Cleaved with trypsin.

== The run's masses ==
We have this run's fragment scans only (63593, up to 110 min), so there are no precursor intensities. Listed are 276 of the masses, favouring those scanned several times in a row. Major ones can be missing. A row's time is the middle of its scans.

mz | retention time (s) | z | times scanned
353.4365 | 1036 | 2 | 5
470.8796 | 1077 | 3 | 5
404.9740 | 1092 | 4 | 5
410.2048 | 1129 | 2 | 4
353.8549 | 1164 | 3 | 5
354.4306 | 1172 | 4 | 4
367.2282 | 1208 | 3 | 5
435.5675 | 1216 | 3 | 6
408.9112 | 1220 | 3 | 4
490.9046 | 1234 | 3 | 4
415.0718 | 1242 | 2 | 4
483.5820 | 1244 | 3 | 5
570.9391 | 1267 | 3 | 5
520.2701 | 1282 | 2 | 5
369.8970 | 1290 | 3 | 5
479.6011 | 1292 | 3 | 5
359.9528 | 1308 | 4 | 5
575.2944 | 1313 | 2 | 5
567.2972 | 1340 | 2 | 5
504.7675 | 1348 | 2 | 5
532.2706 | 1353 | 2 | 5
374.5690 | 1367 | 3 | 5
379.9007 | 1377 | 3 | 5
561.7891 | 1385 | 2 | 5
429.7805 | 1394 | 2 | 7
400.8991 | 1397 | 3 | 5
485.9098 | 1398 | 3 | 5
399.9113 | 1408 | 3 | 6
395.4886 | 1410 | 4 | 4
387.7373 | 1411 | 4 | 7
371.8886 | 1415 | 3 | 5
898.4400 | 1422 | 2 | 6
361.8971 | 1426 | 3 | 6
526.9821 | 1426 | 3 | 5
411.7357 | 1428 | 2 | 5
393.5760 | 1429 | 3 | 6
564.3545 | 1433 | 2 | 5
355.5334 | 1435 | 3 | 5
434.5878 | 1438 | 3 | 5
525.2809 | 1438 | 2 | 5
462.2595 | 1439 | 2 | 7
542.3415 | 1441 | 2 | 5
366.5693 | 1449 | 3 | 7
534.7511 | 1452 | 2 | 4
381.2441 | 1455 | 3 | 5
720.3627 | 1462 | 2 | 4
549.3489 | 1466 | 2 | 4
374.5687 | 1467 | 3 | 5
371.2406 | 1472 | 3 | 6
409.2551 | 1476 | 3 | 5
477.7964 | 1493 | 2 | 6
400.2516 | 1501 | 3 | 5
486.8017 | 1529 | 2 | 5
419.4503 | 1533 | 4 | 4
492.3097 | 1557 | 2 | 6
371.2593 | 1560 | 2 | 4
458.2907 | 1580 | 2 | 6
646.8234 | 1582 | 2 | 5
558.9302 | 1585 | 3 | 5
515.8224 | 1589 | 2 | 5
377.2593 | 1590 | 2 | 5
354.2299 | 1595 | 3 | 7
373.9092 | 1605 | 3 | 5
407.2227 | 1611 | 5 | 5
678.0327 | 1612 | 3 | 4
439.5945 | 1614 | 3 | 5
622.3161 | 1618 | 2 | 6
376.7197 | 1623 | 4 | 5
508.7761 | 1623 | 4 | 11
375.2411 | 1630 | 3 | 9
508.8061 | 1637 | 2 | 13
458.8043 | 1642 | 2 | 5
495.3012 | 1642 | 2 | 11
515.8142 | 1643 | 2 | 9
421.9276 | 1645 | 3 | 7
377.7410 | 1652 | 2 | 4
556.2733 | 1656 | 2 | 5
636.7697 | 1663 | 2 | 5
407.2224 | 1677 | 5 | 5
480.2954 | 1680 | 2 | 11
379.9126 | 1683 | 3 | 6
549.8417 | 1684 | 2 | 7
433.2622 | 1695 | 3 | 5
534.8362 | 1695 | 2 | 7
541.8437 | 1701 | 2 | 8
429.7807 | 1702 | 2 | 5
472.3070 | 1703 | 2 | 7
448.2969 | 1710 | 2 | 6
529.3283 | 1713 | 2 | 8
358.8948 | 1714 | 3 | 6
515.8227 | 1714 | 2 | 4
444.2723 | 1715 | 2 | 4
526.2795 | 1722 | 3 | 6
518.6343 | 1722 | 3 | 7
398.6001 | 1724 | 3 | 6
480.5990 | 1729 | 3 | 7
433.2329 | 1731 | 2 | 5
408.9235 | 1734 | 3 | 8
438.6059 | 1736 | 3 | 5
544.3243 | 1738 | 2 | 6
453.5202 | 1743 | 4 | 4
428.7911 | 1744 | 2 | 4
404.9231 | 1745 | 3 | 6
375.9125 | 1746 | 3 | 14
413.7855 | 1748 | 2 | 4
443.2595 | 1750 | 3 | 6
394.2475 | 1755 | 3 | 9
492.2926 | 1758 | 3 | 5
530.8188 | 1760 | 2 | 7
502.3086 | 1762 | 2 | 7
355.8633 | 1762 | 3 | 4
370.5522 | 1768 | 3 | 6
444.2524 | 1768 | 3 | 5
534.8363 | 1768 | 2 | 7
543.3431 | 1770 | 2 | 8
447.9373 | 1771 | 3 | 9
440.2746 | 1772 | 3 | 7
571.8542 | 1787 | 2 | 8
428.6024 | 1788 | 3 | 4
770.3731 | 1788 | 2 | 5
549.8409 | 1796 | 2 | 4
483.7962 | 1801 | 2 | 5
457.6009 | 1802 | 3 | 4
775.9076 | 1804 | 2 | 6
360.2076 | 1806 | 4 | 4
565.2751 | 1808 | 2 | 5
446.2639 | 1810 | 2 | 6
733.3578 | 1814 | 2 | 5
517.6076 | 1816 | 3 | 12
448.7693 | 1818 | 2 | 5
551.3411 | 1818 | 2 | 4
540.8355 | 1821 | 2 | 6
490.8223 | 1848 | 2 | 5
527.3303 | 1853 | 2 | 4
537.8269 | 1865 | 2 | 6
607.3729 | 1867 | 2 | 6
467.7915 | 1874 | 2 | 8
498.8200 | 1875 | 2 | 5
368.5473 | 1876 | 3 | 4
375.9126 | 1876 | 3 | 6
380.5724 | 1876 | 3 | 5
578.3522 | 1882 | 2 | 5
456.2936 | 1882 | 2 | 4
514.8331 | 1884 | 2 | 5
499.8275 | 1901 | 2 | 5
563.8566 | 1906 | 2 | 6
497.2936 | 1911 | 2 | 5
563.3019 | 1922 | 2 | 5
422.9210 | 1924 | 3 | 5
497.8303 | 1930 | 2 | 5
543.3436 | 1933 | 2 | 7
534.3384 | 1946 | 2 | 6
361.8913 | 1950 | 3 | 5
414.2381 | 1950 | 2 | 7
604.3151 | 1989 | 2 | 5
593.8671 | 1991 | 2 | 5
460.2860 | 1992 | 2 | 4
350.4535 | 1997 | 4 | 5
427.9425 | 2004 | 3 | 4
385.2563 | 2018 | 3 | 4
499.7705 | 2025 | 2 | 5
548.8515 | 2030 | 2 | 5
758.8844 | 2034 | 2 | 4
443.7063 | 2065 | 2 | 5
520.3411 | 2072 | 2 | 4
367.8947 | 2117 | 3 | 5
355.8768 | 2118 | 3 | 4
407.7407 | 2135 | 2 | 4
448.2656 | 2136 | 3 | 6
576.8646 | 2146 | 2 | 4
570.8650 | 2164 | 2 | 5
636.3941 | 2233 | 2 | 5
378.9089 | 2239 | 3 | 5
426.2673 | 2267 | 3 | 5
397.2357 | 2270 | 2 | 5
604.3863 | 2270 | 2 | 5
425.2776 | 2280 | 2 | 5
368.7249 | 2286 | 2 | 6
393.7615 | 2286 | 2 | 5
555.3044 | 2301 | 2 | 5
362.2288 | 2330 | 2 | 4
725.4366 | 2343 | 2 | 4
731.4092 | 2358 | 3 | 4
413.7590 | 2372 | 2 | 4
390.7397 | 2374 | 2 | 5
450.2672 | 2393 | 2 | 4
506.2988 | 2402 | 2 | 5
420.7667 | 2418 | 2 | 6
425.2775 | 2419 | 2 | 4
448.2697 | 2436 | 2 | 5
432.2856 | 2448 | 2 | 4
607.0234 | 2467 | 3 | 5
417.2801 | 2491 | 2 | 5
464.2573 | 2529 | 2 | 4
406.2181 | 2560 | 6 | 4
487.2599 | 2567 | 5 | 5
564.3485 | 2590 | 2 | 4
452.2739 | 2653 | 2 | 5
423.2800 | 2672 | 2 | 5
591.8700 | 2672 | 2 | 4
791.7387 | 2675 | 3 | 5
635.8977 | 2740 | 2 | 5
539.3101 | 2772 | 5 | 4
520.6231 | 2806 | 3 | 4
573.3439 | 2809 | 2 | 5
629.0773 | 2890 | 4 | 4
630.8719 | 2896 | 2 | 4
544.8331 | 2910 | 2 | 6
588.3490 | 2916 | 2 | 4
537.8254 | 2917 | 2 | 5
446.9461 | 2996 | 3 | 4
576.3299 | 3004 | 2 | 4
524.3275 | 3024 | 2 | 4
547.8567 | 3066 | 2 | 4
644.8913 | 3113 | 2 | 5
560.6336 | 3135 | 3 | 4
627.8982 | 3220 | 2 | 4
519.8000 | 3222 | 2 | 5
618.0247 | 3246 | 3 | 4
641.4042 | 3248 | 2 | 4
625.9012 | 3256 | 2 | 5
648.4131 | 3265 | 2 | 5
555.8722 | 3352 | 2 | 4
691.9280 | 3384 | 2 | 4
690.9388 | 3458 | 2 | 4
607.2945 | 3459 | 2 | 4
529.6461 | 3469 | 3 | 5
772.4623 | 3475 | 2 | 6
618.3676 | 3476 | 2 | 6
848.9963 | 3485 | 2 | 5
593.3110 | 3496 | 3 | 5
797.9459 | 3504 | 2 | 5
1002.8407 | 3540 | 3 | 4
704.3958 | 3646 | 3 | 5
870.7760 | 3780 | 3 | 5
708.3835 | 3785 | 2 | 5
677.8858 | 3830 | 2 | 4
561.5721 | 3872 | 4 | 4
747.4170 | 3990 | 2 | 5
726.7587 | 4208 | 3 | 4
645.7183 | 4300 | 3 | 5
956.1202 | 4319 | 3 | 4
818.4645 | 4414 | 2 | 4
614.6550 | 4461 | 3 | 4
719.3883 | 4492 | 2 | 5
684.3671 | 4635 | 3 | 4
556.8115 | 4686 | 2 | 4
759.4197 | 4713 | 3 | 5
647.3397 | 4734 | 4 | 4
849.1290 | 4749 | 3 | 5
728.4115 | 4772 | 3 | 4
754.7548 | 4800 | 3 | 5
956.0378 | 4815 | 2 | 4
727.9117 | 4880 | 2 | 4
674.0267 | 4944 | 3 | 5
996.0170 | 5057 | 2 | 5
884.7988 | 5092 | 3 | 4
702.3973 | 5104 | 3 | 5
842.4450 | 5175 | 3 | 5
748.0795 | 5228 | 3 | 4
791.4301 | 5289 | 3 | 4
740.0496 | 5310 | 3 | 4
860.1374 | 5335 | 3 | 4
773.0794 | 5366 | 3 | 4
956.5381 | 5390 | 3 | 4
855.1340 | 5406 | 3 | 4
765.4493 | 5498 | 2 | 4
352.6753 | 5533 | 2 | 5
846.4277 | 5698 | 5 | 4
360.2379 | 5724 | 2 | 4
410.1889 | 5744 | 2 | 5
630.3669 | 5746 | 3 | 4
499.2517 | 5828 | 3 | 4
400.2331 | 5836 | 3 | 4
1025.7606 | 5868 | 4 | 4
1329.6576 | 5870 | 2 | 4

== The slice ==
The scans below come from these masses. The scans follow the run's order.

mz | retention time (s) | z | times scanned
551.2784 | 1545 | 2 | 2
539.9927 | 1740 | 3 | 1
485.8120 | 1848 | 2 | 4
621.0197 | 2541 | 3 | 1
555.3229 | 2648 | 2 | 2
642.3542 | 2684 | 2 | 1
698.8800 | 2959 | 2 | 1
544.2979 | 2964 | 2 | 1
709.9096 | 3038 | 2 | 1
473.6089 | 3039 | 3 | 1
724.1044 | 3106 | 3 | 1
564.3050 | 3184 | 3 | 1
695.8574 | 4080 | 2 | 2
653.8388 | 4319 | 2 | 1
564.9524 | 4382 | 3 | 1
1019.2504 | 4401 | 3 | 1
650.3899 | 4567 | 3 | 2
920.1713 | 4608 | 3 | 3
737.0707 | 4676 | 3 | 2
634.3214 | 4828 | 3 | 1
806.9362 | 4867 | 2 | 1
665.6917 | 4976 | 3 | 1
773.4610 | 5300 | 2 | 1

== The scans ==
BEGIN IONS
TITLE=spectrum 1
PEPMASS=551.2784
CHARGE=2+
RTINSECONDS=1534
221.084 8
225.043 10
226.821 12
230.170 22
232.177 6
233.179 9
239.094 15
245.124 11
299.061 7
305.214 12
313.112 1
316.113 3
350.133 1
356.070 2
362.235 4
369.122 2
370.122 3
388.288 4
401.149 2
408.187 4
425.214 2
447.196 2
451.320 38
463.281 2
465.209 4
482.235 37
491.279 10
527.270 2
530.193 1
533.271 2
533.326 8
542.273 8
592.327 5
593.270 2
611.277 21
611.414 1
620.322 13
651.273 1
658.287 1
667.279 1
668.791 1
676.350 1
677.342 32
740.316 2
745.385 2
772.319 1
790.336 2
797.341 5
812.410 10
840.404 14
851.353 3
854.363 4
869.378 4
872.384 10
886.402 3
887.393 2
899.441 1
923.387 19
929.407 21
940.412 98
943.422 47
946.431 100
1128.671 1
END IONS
Peak identities:
482.235  y4
677.342  b4
611.277  y5
840.404  b5
620.322  b3
305.214  intact tag
245.124  y2-NH3
812.410  a5
491.279  b2
542.273  p-H2O++
592.327  a3
465.209  y4-NH3
408.187  y3-NH3
362.235  b1
316.113  EEG internal
740.316  y6
463.281  a2
593.270  y5-H2O
425.214  y3
350.133  EGY internal
Shortlist:
  (tmtpro)-GEEGYSR: 0.99

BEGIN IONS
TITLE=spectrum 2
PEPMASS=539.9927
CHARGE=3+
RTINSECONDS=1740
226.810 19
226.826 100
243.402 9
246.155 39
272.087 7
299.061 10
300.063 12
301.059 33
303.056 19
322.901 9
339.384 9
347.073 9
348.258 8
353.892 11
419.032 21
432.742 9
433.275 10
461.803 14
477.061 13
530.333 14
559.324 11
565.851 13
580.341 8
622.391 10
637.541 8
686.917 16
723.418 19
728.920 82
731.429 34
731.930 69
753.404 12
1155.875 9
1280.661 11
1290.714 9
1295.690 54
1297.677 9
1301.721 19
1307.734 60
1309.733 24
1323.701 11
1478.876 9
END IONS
Peak identities:
246.155  y2
686.917  b7++
461.803  b3++
530.333  b4++
565.851  b5++
753.404  y7
559.324  y5
622.391  b6++
433.275  b1
Shortlist:
  (tmtpro)-QK(tmtpro)GHAIEAR: 0.99

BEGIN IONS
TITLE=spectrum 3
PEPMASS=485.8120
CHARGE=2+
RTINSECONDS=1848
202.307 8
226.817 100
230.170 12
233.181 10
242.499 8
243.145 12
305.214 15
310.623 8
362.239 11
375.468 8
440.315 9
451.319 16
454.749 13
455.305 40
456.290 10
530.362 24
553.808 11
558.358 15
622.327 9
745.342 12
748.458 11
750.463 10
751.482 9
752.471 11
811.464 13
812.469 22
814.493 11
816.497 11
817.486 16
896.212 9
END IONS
Peak identities: nothing assigned
Shortlist: no peptide assigned

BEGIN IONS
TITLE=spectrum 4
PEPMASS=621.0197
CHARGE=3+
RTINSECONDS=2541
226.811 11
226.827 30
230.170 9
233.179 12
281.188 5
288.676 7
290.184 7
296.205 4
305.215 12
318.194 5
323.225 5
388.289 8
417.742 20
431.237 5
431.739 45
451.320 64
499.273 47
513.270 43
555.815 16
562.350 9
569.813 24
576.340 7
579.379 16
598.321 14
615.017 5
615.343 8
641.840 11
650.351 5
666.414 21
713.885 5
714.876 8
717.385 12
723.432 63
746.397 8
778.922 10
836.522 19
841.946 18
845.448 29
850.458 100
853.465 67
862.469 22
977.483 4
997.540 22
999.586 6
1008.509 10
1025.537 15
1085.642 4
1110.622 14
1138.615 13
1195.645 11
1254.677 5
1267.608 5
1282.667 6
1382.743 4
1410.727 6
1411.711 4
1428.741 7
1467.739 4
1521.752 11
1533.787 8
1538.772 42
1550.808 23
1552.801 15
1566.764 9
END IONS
Peak identities:
451.320  y1
723.432  y4
431.739  b5++
513.270  b6++
845.448  b5-NH3
569.813  b7++
997.540  a6
862.469  b5
666.414  y3
836.522  y5
555.815  y7-NH3++
579.379  y2
1025.537  b6
1110.622  y7-NH3
598.321  b8++
1138.615  b7
305.215  intact tag
717.385  b4-NH3
1195.645  b8
641.840  b9++
1008.509  b6-NH3
562.350  y2-NH3
615.343  p-NH3+++
576.340  b2
288.676  b2++
999.586  y6
1410.727  b10
1282.667  b9
615.017  p-H2O+++
1254.677  a9
1382.743  y10-H2O
Shortlist:
  (tmtpro)-RDSAQYLGSQK(tmtpro): 0.99

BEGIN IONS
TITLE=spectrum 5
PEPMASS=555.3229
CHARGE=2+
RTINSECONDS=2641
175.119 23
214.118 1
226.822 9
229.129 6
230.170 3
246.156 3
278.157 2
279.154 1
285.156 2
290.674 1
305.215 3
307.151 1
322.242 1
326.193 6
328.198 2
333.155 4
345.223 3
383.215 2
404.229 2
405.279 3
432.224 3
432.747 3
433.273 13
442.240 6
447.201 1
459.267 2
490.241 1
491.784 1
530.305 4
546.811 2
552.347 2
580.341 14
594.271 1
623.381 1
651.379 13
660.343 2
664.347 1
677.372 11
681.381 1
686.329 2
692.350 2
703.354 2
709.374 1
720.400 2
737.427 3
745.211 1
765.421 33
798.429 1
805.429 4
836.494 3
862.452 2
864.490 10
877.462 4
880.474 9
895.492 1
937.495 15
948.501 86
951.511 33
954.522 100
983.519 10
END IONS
Peak identities:
765.421  b4
175.119  y1
580.341  b2
651.379  b3
433.273  b1
677.372  y6
864.490  b5
229.129  y2-NH3
442.240  y4-NH3
333.155  FAN internal
530.305  y5
432.224  FANV internal
345.223  y3
836.494  a5
246.156  y2
737.427  a4
305.215  intact tag
405.279  a1
285.156  ANV internal
328.198  y3-NH3
552.347  a2
546.811  p-NH3++
660.343  y6-NH3
459.267  y4
623.381  a3
Shortlist:
  (tmtpro)-QFANVAR: 0.99

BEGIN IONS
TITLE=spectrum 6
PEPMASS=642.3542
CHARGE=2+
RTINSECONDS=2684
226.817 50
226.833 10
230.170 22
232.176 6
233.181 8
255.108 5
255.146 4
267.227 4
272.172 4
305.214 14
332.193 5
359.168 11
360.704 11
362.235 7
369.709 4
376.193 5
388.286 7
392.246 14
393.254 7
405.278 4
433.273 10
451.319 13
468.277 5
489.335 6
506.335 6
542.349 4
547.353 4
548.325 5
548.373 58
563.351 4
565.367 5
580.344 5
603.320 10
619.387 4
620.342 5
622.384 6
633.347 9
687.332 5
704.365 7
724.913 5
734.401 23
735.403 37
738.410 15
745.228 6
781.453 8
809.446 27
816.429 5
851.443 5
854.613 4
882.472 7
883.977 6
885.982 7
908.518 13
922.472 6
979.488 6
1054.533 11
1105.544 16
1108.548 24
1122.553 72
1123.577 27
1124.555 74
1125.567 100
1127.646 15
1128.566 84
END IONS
Peak identities:
809.446  b6
738.410  b5
305.214  intact tag
908.518  b7
359.168  y3-NH3
603.320  y6
433.273  b2
633.347  p-H2O++
781.453  a6
362.235  b1
704.365  y7
922.472  y9
376.193  y3
580.344  b3
851.443  y8
405.278  a2
Shortlist:
  (tmtpro)-GAFTGAVSNR: 0.90

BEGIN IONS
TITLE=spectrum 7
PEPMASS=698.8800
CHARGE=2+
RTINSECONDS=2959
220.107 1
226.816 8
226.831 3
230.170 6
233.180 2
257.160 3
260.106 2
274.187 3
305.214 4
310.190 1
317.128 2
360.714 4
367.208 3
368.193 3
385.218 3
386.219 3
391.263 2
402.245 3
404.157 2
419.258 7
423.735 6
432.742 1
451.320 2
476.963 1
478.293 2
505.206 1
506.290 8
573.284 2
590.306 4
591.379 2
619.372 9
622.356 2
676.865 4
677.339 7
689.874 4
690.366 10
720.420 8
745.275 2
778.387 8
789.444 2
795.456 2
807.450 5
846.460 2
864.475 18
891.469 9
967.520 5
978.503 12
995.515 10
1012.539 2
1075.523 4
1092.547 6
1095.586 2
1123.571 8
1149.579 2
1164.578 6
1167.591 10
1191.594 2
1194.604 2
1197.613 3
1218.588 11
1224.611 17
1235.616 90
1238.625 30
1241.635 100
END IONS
Peak identities:
864.475  b6
978.503  y9
995.515  b7
690.366  p-NH3++
619.372  b3
891.469  y8
506.290  b2
1123.571  b8
778.387  y7
720.420  b4
677.339  y6
419.258  b1
807.450  b5
967.520  a7
590.306  y5
305.214  intact tag
689.874  p-H2O++
402.245  y3
257.160  y2-NH3
385.218  y3-NH3
274.187  y2
591.379  a3
391.263  a1
404.157  SGMQ internal
789.444  b5-H2O
478.293  a2
317.128  GMQ internal
846.460  b6-H2O
573.284  y5-NH3
Shortlist:
  (tmtpro)-NSLTSGMQVR: 0.99

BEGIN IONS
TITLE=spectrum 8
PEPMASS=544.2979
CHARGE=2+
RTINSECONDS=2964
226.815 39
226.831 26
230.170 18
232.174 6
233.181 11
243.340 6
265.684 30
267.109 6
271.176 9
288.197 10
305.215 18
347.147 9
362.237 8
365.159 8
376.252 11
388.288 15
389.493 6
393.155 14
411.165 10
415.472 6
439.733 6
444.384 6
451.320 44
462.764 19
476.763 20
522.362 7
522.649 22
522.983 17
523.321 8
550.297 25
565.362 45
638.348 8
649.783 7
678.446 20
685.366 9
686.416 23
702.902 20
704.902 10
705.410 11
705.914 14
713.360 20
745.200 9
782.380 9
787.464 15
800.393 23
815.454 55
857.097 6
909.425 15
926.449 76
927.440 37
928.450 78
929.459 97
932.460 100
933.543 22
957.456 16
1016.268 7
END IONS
Peak identities:
550.297  b3
800.393  b5
713.360  b4
305.215  intact tag
685.366  a4
782.380  b5-H2O
271.176  y2-NH3
362.237  b1
Shortlist:
  (tmtpro)-GMGYSLR: 0.80

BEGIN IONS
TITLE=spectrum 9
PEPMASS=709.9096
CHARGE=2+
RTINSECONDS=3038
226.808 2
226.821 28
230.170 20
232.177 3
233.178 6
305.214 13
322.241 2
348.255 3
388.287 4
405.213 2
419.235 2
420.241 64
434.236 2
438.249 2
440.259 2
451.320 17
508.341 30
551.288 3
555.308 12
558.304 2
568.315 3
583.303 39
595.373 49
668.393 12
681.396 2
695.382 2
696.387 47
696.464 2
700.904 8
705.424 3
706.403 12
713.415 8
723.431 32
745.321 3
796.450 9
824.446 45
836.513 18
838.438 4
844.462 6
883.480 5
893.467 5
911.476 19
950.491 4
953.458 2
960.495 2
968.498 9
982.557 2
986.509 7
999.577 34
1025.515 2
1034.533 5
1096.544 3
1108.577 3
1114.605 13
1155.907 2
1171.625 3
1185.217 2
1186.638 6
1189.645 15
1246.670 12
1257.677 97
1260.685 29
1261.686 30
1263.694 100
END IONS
Peak identities:
420.241  b1
595.373  y3
696.387  b3
824.446  b4
583.303  b2
999.577  y6
723.431  y4
508.341  y2
911.476  b5
836.513  y5
451.320  y1
305.214  intact tag
555.308  a2
706.403  y4-NH3
668.393  a3
796.450  a4
968.498  b6
700.904  p-H2O++
893.467  b5-H2O
883.480  a5
950.491  b6-H2O
705.424  y4-H2O
982.557  y6-NH3
405.213  YLQ internal
Shortlist:
  (tmtpro)-DYLQSGK(tmtpro): 0.99

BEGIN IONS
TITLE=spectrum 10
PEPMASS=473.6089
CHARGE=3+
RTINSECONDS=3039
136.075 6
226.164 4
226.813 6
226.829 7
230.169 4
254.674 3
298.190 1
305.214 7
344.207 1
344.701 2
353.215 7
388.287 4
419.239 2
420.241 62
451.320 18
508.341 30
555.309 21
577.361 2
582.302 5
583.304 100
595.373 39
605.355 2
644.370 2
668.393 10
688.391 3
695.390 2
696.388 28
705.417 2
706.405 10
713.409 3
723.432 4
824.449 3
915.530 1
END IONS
The same neutral mass as scan 9, in a different charge state and at about the same time. Recurring here: that scan's b1, b2, b3, b4, y1, y2, y3 and y4.
Peak identities:
583.304  b2
420.241  b1
595.373  y3
508.341  y2
696.388  b3
555.309  a2
451.320  y1
668.393  a3
706.405  y4-NH3
353.215  y4-H2O++
305.214  intact tag
136.075  Y immonium
226.164  y1++
723.432  y4
824.449  b4
254.674  y2++
577.361  y3-H2O
705.417  y4-H2O
298.190  y3++
Shortlist:
  (tmtpro)-DYLQSGK(tmtpro): 0.99

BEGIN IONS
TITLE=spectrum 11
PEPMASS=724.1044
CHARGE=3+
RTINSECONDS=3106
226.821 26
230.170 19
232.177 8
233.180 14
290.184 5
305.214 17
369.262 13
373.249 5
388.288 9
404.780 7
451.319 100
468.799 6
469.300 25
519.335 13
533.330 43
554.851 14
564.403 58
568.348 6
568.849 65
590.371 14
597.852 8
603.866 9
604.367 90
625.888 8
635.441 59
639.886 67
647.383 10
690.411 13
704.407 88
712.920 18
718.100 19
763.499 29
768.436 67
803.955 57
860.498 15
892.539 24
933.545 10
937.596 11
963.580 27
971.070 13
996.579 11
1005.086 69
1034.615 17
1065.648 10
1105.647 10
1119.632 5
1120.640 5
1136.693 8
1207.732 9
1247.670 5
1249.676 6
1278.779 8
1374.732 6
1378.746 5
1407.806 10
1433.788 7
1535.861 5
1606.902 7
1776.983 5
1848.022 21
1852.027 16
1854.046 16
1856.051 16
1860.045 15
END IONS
Peak identities:
451.319  y1
604.367  b6++
704.407  b8++
768.436  b9++
639.886  b7++
568.849  b5++
635.441  y3
564.403  y2
803.955  b10++
533.330  b4++
763.499  y4
963.580  y6
469.300  b3++
892.539  y5
718.100  p-H2O+++
305.214  intact tag
1034.615  y7
860.498  b11++
369.262  b1++
937.596  b3
1065.648  b4
1105.647  y8
1407.806  b8
1207.732  b6
1136.693  b5
404.780  b2++
1433.788  y11
1606.902  b10
1535.861  b9
Shortlist:
  (tmtpro)-K(tmtpro)AEQAAAEQALK(tmtpro): 0.99

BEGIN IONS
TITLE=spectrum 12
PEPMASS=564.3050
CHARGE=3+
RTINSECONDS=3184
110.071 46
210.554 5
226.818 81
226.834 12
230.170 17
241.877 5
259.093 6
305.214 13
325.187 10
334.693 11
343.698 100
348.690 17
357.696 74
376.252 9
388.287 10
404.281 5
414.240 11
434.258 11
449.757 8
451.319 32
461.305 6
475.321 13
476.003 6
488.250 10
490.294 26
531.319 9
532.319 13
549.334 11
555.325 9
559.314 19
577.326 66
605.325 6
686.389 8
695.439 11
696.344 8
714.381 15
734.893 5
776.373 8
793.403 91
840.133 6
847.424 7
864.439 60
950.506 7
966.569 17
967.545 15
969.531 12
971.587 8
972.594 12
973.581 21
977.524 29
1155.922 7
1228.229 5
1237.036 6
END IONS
Peak identities:
793.403  y6
357.696  b4++
577.326  b3
864.439  y7
110.071  H immonium
977.524  y8
490.294  b2
559.314  b3-H2O
348.690  b4-H2O++
714.381  b4
305.214  intact tag
414.240  b5++
549.334  a3
325.187  PIN internal
488.250  PINY internal
696.344  y5
449.757  b6++
686.389  a4
776.373  y6-NH3
Shortlist:
  (tmtpro)-GQSHLAPINYMR: 0.99

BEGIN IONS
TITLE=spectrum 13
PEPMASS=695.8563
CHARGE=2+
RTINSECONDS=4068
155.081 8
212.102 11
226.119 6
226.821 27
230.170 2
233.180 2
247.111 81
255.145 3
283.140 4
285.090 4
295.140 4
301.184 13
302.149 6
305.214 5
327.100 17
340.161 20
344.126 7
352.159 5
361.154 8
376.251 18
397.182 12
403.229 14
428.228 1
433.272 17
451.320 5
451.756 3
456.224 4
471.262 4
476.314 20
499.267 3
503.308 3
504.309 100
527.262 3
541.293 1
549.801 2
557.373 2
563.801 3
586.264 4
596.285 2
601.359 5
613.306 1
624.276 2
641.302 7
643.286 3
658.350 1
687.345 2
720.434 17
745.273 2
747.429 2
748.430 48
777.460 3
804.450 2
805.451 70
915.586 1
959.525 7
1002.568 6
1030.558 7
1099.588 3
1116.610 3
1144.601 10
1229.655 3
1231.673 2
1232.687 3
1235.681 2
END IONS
Peak identities:
504.309  b3
247.111  y2
805.451  b6
748.430  b5
340.161  PGAN internal
476.314  a3
376.251  b1
433.272  b2
720.434  a5
212.102  NP internal
1144.601  b10
361.154  y3
155.081  GP internal
959.525  b8
1030.558  b9
344.126  y3-NH3
226.119  GAP internal
302.149  PFG internal
1002.568  a9
305.214  intact tag
601.359  b4
586.264  y6
456.224  PFGPG internal
283.140  ANP internal
527.262  PFGPGA internal
1116.610  a10
777.460  a6
643.286  y7
687.345  p-NH3++
Shortlist:
  (tmtpro)-AGAPFGPGANPM: 0.99

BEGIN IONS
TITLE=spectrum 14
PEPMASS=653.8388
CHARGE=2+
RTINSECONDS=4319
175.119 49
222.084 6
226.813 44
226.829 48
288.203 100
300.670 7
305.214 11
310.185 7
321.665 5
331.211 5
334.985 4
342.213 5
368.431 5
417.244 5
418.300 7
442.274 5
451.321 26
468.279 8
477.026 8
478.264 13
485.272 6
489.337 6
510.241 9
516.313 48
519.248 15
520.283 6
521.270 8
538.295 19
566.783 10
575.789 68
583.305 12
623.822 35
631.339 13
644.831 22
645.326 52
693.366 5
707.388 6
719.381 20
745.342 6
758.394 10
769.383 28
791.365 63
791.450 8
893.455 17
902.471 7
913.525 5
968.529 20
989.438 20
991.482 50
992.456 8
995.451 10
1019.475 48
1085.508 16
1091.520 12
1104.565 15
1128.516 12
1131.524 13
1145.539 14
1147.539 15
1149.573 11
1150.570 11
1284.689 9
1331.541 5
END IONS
Peak identities: nothing assigned
Shortlist: none found

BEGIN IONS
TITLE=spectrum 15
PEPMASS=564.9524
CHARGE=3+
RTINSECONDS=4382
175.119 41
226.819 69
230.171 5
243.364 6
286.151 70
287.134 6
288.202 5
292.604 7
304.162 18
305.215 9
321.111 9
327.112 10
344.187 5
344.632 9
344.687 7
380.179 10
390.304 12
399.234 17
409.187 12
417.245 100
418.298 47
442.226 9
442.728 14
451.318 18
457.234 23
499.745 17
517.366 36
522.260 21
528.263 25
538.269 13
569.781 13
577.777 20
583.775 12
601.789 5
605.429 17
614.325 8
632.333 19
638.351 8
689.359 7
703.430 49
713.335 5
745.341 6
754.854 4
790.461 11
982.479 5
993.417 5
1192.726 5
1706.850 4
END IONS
Peak identities: nothing assigned
Shortlist: unknown

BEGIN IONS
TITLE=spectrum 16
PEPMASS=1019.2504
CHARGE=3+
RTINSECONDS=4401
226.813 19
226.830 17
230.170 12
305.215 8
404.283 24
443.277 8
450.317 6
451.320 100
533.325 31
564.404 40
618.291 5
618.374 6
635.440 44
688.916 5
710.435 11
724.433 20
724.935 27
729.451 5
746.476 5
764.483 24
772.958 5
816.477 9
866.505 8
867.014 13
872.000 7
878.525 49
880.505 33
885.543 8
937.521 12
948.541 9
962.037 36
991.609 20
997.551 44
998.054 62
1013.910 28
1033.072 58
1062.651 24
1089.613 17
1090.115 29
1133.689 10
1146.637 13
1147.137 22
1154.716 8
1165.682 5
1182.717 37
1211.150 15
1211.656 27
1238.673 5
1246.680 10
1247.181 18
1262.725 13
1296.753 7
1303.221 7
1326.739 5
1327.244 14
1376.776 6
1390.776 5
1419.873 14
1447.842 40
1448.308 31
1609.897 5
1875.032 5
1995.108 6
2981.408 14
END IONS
Peak identities:
451.320  y1
998.054  b16++ M+1
1033.072  b17++
878.525  y5
997.551  b16++
635.440  y3
564.404  y2
1182.717  b8
962.037  b15++
880.505  b14++
533.325  b2
1090.115  b18++ M+1
1211.656  b20++ M+1
724.935  b11++ M+1
404.283  b1
764.483  y4
1062.651  y7
1147.137  b19++ M+1
991.609  y6
724.433  b11++
1247.181  b21++ M+1
1089.613  b18++
1211.150  b20++
1327.244  y22++ M+1
1146.637  b19++
937.521  y15++
1133.689  y8
1246.680  b21++
816.477  b13++
305.215  intact tag
443.277  b5++
1154.716  a8
885.543  b5
872.000  b14-NH3++
1303.221  b22++
1296.753  y9
729.451  b4
746.476  y4-H2O
1165.682  b8-NH3
688.916  b10++
772.958  b12++
618.291  PSQYAA internal
1326.739  y22++
Shortlist:
  (tmtpro)-VEPVRPVTPPAPSQYAALNEAIK(tmtpro): 0.99

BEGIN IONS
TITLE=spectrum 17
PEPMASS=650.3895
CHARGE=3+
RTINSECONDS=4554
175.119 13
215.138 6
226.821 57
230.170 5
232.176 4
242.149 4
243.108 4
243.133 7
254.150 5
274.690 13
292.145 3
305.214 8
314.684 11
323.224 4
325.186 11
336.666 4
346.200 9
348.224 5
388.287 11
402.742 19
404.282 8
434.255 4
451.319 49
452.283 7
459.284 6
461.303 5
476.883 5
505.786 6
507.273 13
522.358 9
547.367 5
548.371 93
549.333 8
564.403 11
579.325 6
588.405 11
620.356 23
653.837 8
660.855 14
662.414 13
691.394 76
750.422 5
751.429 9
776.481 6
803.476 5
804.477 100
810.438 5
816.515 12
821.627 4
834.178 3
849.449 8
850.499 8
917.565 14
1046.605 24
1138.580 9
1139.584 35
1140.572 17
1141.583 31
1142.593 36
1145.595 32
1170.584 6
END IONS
Peak identities: nothing assigned
Shortlist: no reliable match

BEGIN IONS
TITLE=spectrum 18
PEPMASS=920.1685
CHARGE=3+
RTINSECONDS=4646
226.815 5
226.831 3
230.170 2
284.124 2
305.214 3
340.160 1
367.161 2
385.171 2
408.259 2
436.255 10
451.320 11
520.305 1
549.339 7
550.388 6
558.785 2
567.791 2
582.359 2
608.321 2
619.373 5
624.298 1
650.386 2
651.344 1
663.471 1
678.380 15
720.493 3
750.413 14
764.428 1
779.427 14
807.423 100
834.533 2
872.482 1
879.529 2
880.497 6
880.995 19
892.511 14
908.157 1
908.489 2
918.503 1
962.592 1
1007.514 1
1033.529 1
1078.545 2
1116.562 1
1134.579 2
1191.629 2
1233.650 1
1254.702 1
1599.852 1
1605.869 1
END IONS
Peak identities:
750.413  b4
451.320  y1
550.388  y2
619.373  b3
720.493  y4
305.214  intact tag
834.533  y5
1134.579  b8
1033.529  b7
520.305  b2
1116.562  b8-H2O
918.503  b6
962.592  y6
1254.702  y8
663.471  y3
1233.650  b9
Shortlist:
  (tmtpro)-SQVMPADTVGTLYEQNGLVK(tmtpro): 0.99

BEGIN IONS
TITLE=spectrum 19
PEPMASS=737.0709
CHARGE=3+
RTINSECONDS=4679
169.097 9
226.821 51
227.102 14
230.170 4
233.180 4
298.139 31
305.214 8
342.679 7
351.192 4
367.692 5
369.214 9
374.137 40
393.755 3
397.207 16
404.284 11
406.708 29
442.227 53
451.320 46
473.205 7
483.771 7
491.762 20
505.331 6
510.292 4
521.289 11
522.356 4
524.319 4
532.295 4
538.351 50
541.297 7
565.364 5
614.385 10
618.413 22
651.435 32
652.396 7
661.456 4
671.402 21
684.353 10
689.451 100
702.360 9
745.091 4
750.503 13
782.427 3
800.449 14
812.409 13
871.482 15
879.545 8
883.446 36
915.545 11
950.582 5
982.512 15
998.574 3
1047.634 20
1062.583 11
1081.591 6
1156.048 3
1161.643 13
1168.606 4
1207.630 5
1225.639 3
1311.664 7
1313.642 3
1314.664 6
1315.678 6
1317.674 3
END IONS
Peak identities:
451.320  y1
883.446  b5
671.402  y3
982.512  b6
871.482  y5
800.449  y4
812.409  b4
521.289  b2
684.353  b3
614.385  y2
305.214  intact tag
1081.591  b7
1207.630  b9-H2O
1168.606  b8
1225.639  b9
782.427  y4-H2O
Shortlist:
  (tmtpro)-TDYQAVVSGIAEGYK(tmtpro): 0.99
Another precursor seems to contribute: (tmtpro)-VTLAPEM(ox)VPAEVISK(tmtpro), charge 3, m/z 736.76; its peaks: b2 505.331, y2 538.351, b3 618.413, y3 651.435, b4 689.451, y4 750.503, y5 879.545, b6 915.545, y6 950.582, y7 1047.634, b7 1062.583, b8 1161.643

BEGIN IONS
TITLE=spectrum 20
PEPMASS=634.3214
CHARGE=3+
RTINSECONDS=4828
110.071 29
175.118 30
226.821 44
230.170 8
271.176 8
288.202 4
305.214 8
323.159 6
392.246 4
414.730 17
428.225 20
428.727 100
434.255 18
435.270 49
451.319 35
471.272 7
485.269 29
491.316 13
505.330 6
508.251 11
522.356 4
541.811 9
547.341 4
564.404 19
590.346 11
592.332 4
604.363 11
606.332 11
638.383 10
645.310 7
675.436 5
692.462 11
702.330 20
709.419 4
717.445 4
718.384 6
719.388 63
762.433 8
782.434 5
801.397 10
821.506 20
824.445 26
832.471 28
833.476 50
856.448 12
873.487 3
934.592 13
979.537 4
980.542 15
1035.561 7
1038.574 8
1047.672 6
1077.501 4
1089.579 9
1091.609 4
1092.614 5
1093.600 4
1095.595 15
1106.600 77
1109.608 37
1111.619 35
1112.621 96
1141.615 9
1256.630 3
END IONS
Peak identities:
175.118  y1
110.071  H immonium
824.445  b5
702.330  y6
491.316  b2
508.251  y4
801.397  y7
638.383  b3
305.214  intact tag
645.310  y5
323.159  y5++
392.246  b1
709.419  b4
1077.501  y9
Shortlist:
  (tmtpro)-SVFADFEVGHAFDR: 0.99
Another precursor seems to contribute: (tmtpro)-EGVEHLLEQIK(tmtpro), charge 3, m/z 635.04; its peaks: y1 451.319, y2 564.404, b3 590.346, y3 692.462, b4 719.388, y4 821.506, b5 856.448, y5 934.592, y6 1047.672

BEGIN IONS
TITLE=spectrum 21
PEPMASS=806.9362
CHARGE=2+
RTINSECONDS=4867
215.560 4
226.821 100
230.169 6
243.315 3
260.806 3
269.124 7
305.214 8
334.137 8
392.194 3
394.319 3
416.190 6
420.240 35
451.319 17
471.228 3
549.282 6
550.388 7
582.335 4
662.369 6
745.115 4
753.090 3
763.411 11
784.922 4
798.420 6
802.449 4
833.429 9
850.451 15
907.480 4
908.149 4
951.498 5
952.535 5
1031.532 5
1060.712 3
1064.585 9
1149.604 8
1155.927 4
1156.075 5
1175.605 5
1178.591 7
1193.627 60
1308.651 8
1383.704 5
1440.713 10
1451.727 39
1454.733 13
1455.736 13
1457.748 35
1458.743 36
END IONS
Peak identities:
1193.627  y10
420.240  b1
850.451  y7
763.411  b4
833.429  y7-NH3
1064.585  y9
305.214  intact tag
1178.591  b8
269.124  PGN internal
662.369  b3
549.282  b2
798.420  p-NH3++
416.190  PGNF internal
951.498  y8
1175.605  y10-H2O
1031.532  b7
582.335  y4
Shortlist:
  (tmtpro)-N(deam)EITPGNFIFR: 0.99

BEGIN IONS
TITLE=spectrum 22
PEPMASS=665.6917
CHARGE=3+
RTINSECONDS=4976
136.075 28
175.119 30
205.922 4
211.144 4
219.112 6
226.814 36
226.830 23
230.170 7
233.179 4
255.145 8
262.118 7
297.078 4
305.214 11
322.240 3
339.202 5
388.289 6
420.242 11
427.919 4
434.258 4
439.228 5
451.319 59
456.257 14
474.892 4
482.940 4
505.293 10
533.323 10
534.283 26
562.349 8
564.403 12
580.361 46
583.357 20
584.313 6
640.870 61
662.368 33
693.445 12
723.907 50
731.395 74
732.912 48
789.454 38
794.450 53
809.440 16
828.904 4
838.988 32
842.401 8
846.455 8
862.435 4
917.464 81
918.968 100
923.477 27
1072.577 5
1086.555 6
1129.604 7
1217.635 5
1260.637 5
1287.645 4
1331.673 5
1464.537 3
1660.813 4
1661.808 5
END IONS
Peak identities:
794.450  y7
662.368  b3
175.119  y1
136.075  Y immonium
923.477  b5
809.440  b4
456.257  y4
420.242  b1
305.214  intact tag
533.323  b2
255.145  y2-NH3
584.313  y5
439.228  y4-NH3
339.202  PIQ internal
Shortlist:
  (tmtpro)-DLEFNYLPIQPSPR isolated at M+2: 0.85
  (tmtpro)-DLEFN(deam)YLPIQPSPR isolated at M+1: 0.05

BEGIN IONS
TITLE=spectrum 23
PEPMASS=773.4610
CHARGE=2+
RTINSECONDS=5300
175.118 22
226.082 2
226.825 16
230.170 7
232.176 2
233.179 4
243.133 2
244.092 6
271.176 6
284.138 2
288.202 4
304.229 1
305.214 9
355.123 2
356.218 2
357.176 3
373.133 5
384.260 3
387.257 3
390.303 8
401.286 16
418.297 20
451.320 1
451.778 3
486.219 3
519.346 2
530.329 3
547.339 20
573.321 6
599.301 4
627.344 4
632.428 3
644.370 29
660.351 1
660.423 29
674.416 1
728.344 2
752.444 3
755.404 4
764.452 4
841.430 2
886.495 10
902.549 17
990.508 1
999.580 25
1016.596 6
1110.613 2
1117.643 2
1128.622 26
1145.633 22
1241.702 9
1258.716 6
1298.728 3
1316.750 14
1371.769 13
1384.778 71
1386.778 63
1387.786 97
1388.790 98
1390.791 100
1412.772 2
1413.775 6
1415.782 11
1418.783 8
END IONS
Peak identities:
660.423  b3
644.370  y5
1128.622  y9
999.580  y8
1145.633  b7
175.118  y1
547.339  b2
418.297  b1
902.549  b5
401.286  y3
886.495  y7
1241.702  b8-NH3
305.214  intact tag
390.303  a1
1258.716  b8
1016.596  b6
271.176  y2-NH3
373.133  ENE internal
288.202  y2
627.344  y5-NH3
764.452  p-H2O++
755.404  y6-H2O
384.260  y3-NH3
632.428  a3
357.176  IEN internal
486.219  IENE internal
530.329  y4
519.346  a2
1117.643  a7
1110.613  y9-H2O
355.123  ENE-H2O internal
356.218  ELI internal
Shortlist:
  (tmtpro)-LELIENEILR: 0.99

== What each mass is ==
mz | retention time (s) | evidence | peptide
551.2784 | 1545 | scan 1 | (tmtpro)-GEEGYSR
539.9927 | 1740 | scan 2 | (tmtpro)-QK(tmtpro)GHAIEAR
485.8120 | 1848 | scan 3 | unassigned
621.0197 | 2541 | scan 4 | (tmtpro)-RDSAQYLGSQK(tmtpro)
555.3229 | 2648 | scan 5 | (tmtpro)-QFANVAR
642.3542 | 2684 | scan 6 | (tmtpro)-GAFTGAVSNR
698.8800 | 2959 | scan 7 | (tmtpro)-NSLTSGMQVR
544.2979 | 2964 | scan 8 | (tmtpro)-GMGYSLR (uncertain)
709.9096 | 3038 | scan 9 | (tmtpro)-DYLQSGK(tmtpro)
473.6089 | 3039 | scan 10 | (tmtpro)-DYLQSGK(tmtpro)
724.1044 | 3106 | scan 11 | (tmtpro)-K(tmtpro)AEQAAAEQALK(tmtpro)
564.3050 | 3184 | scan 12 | (tmtpro)-GQSHLAPINYMR
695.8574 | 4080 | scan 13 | (tmtpro)-AGAPFGPGANPM
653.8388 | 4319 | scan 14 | unassigned
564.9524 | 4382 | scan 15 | unassigned
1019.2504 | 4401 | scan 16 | (tmtpro)-VEPVRPVTPPAPSQYAALNEAIK(tmtpro)
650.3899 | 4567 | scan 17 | unassigned
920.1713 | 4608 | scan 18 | (tmtpro)-SQVMPADTVGTLYEQNGLVK(tmtpro)
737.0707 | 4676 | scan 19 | (tmtpro)-TDYQAVVSGIAEGYK(tmtpro)
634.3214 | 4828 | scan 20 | (tmtpro)-SVFADFEVGHAFDR
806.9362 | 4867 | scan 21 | (tmtpro)-N(deam)EITPGNFIFR
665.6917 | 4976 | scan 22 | (tmtpro)-DLEFNYLPIQPSPR isolated at M+2
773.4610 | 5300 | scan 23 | (tmtpro)-LELIENEILR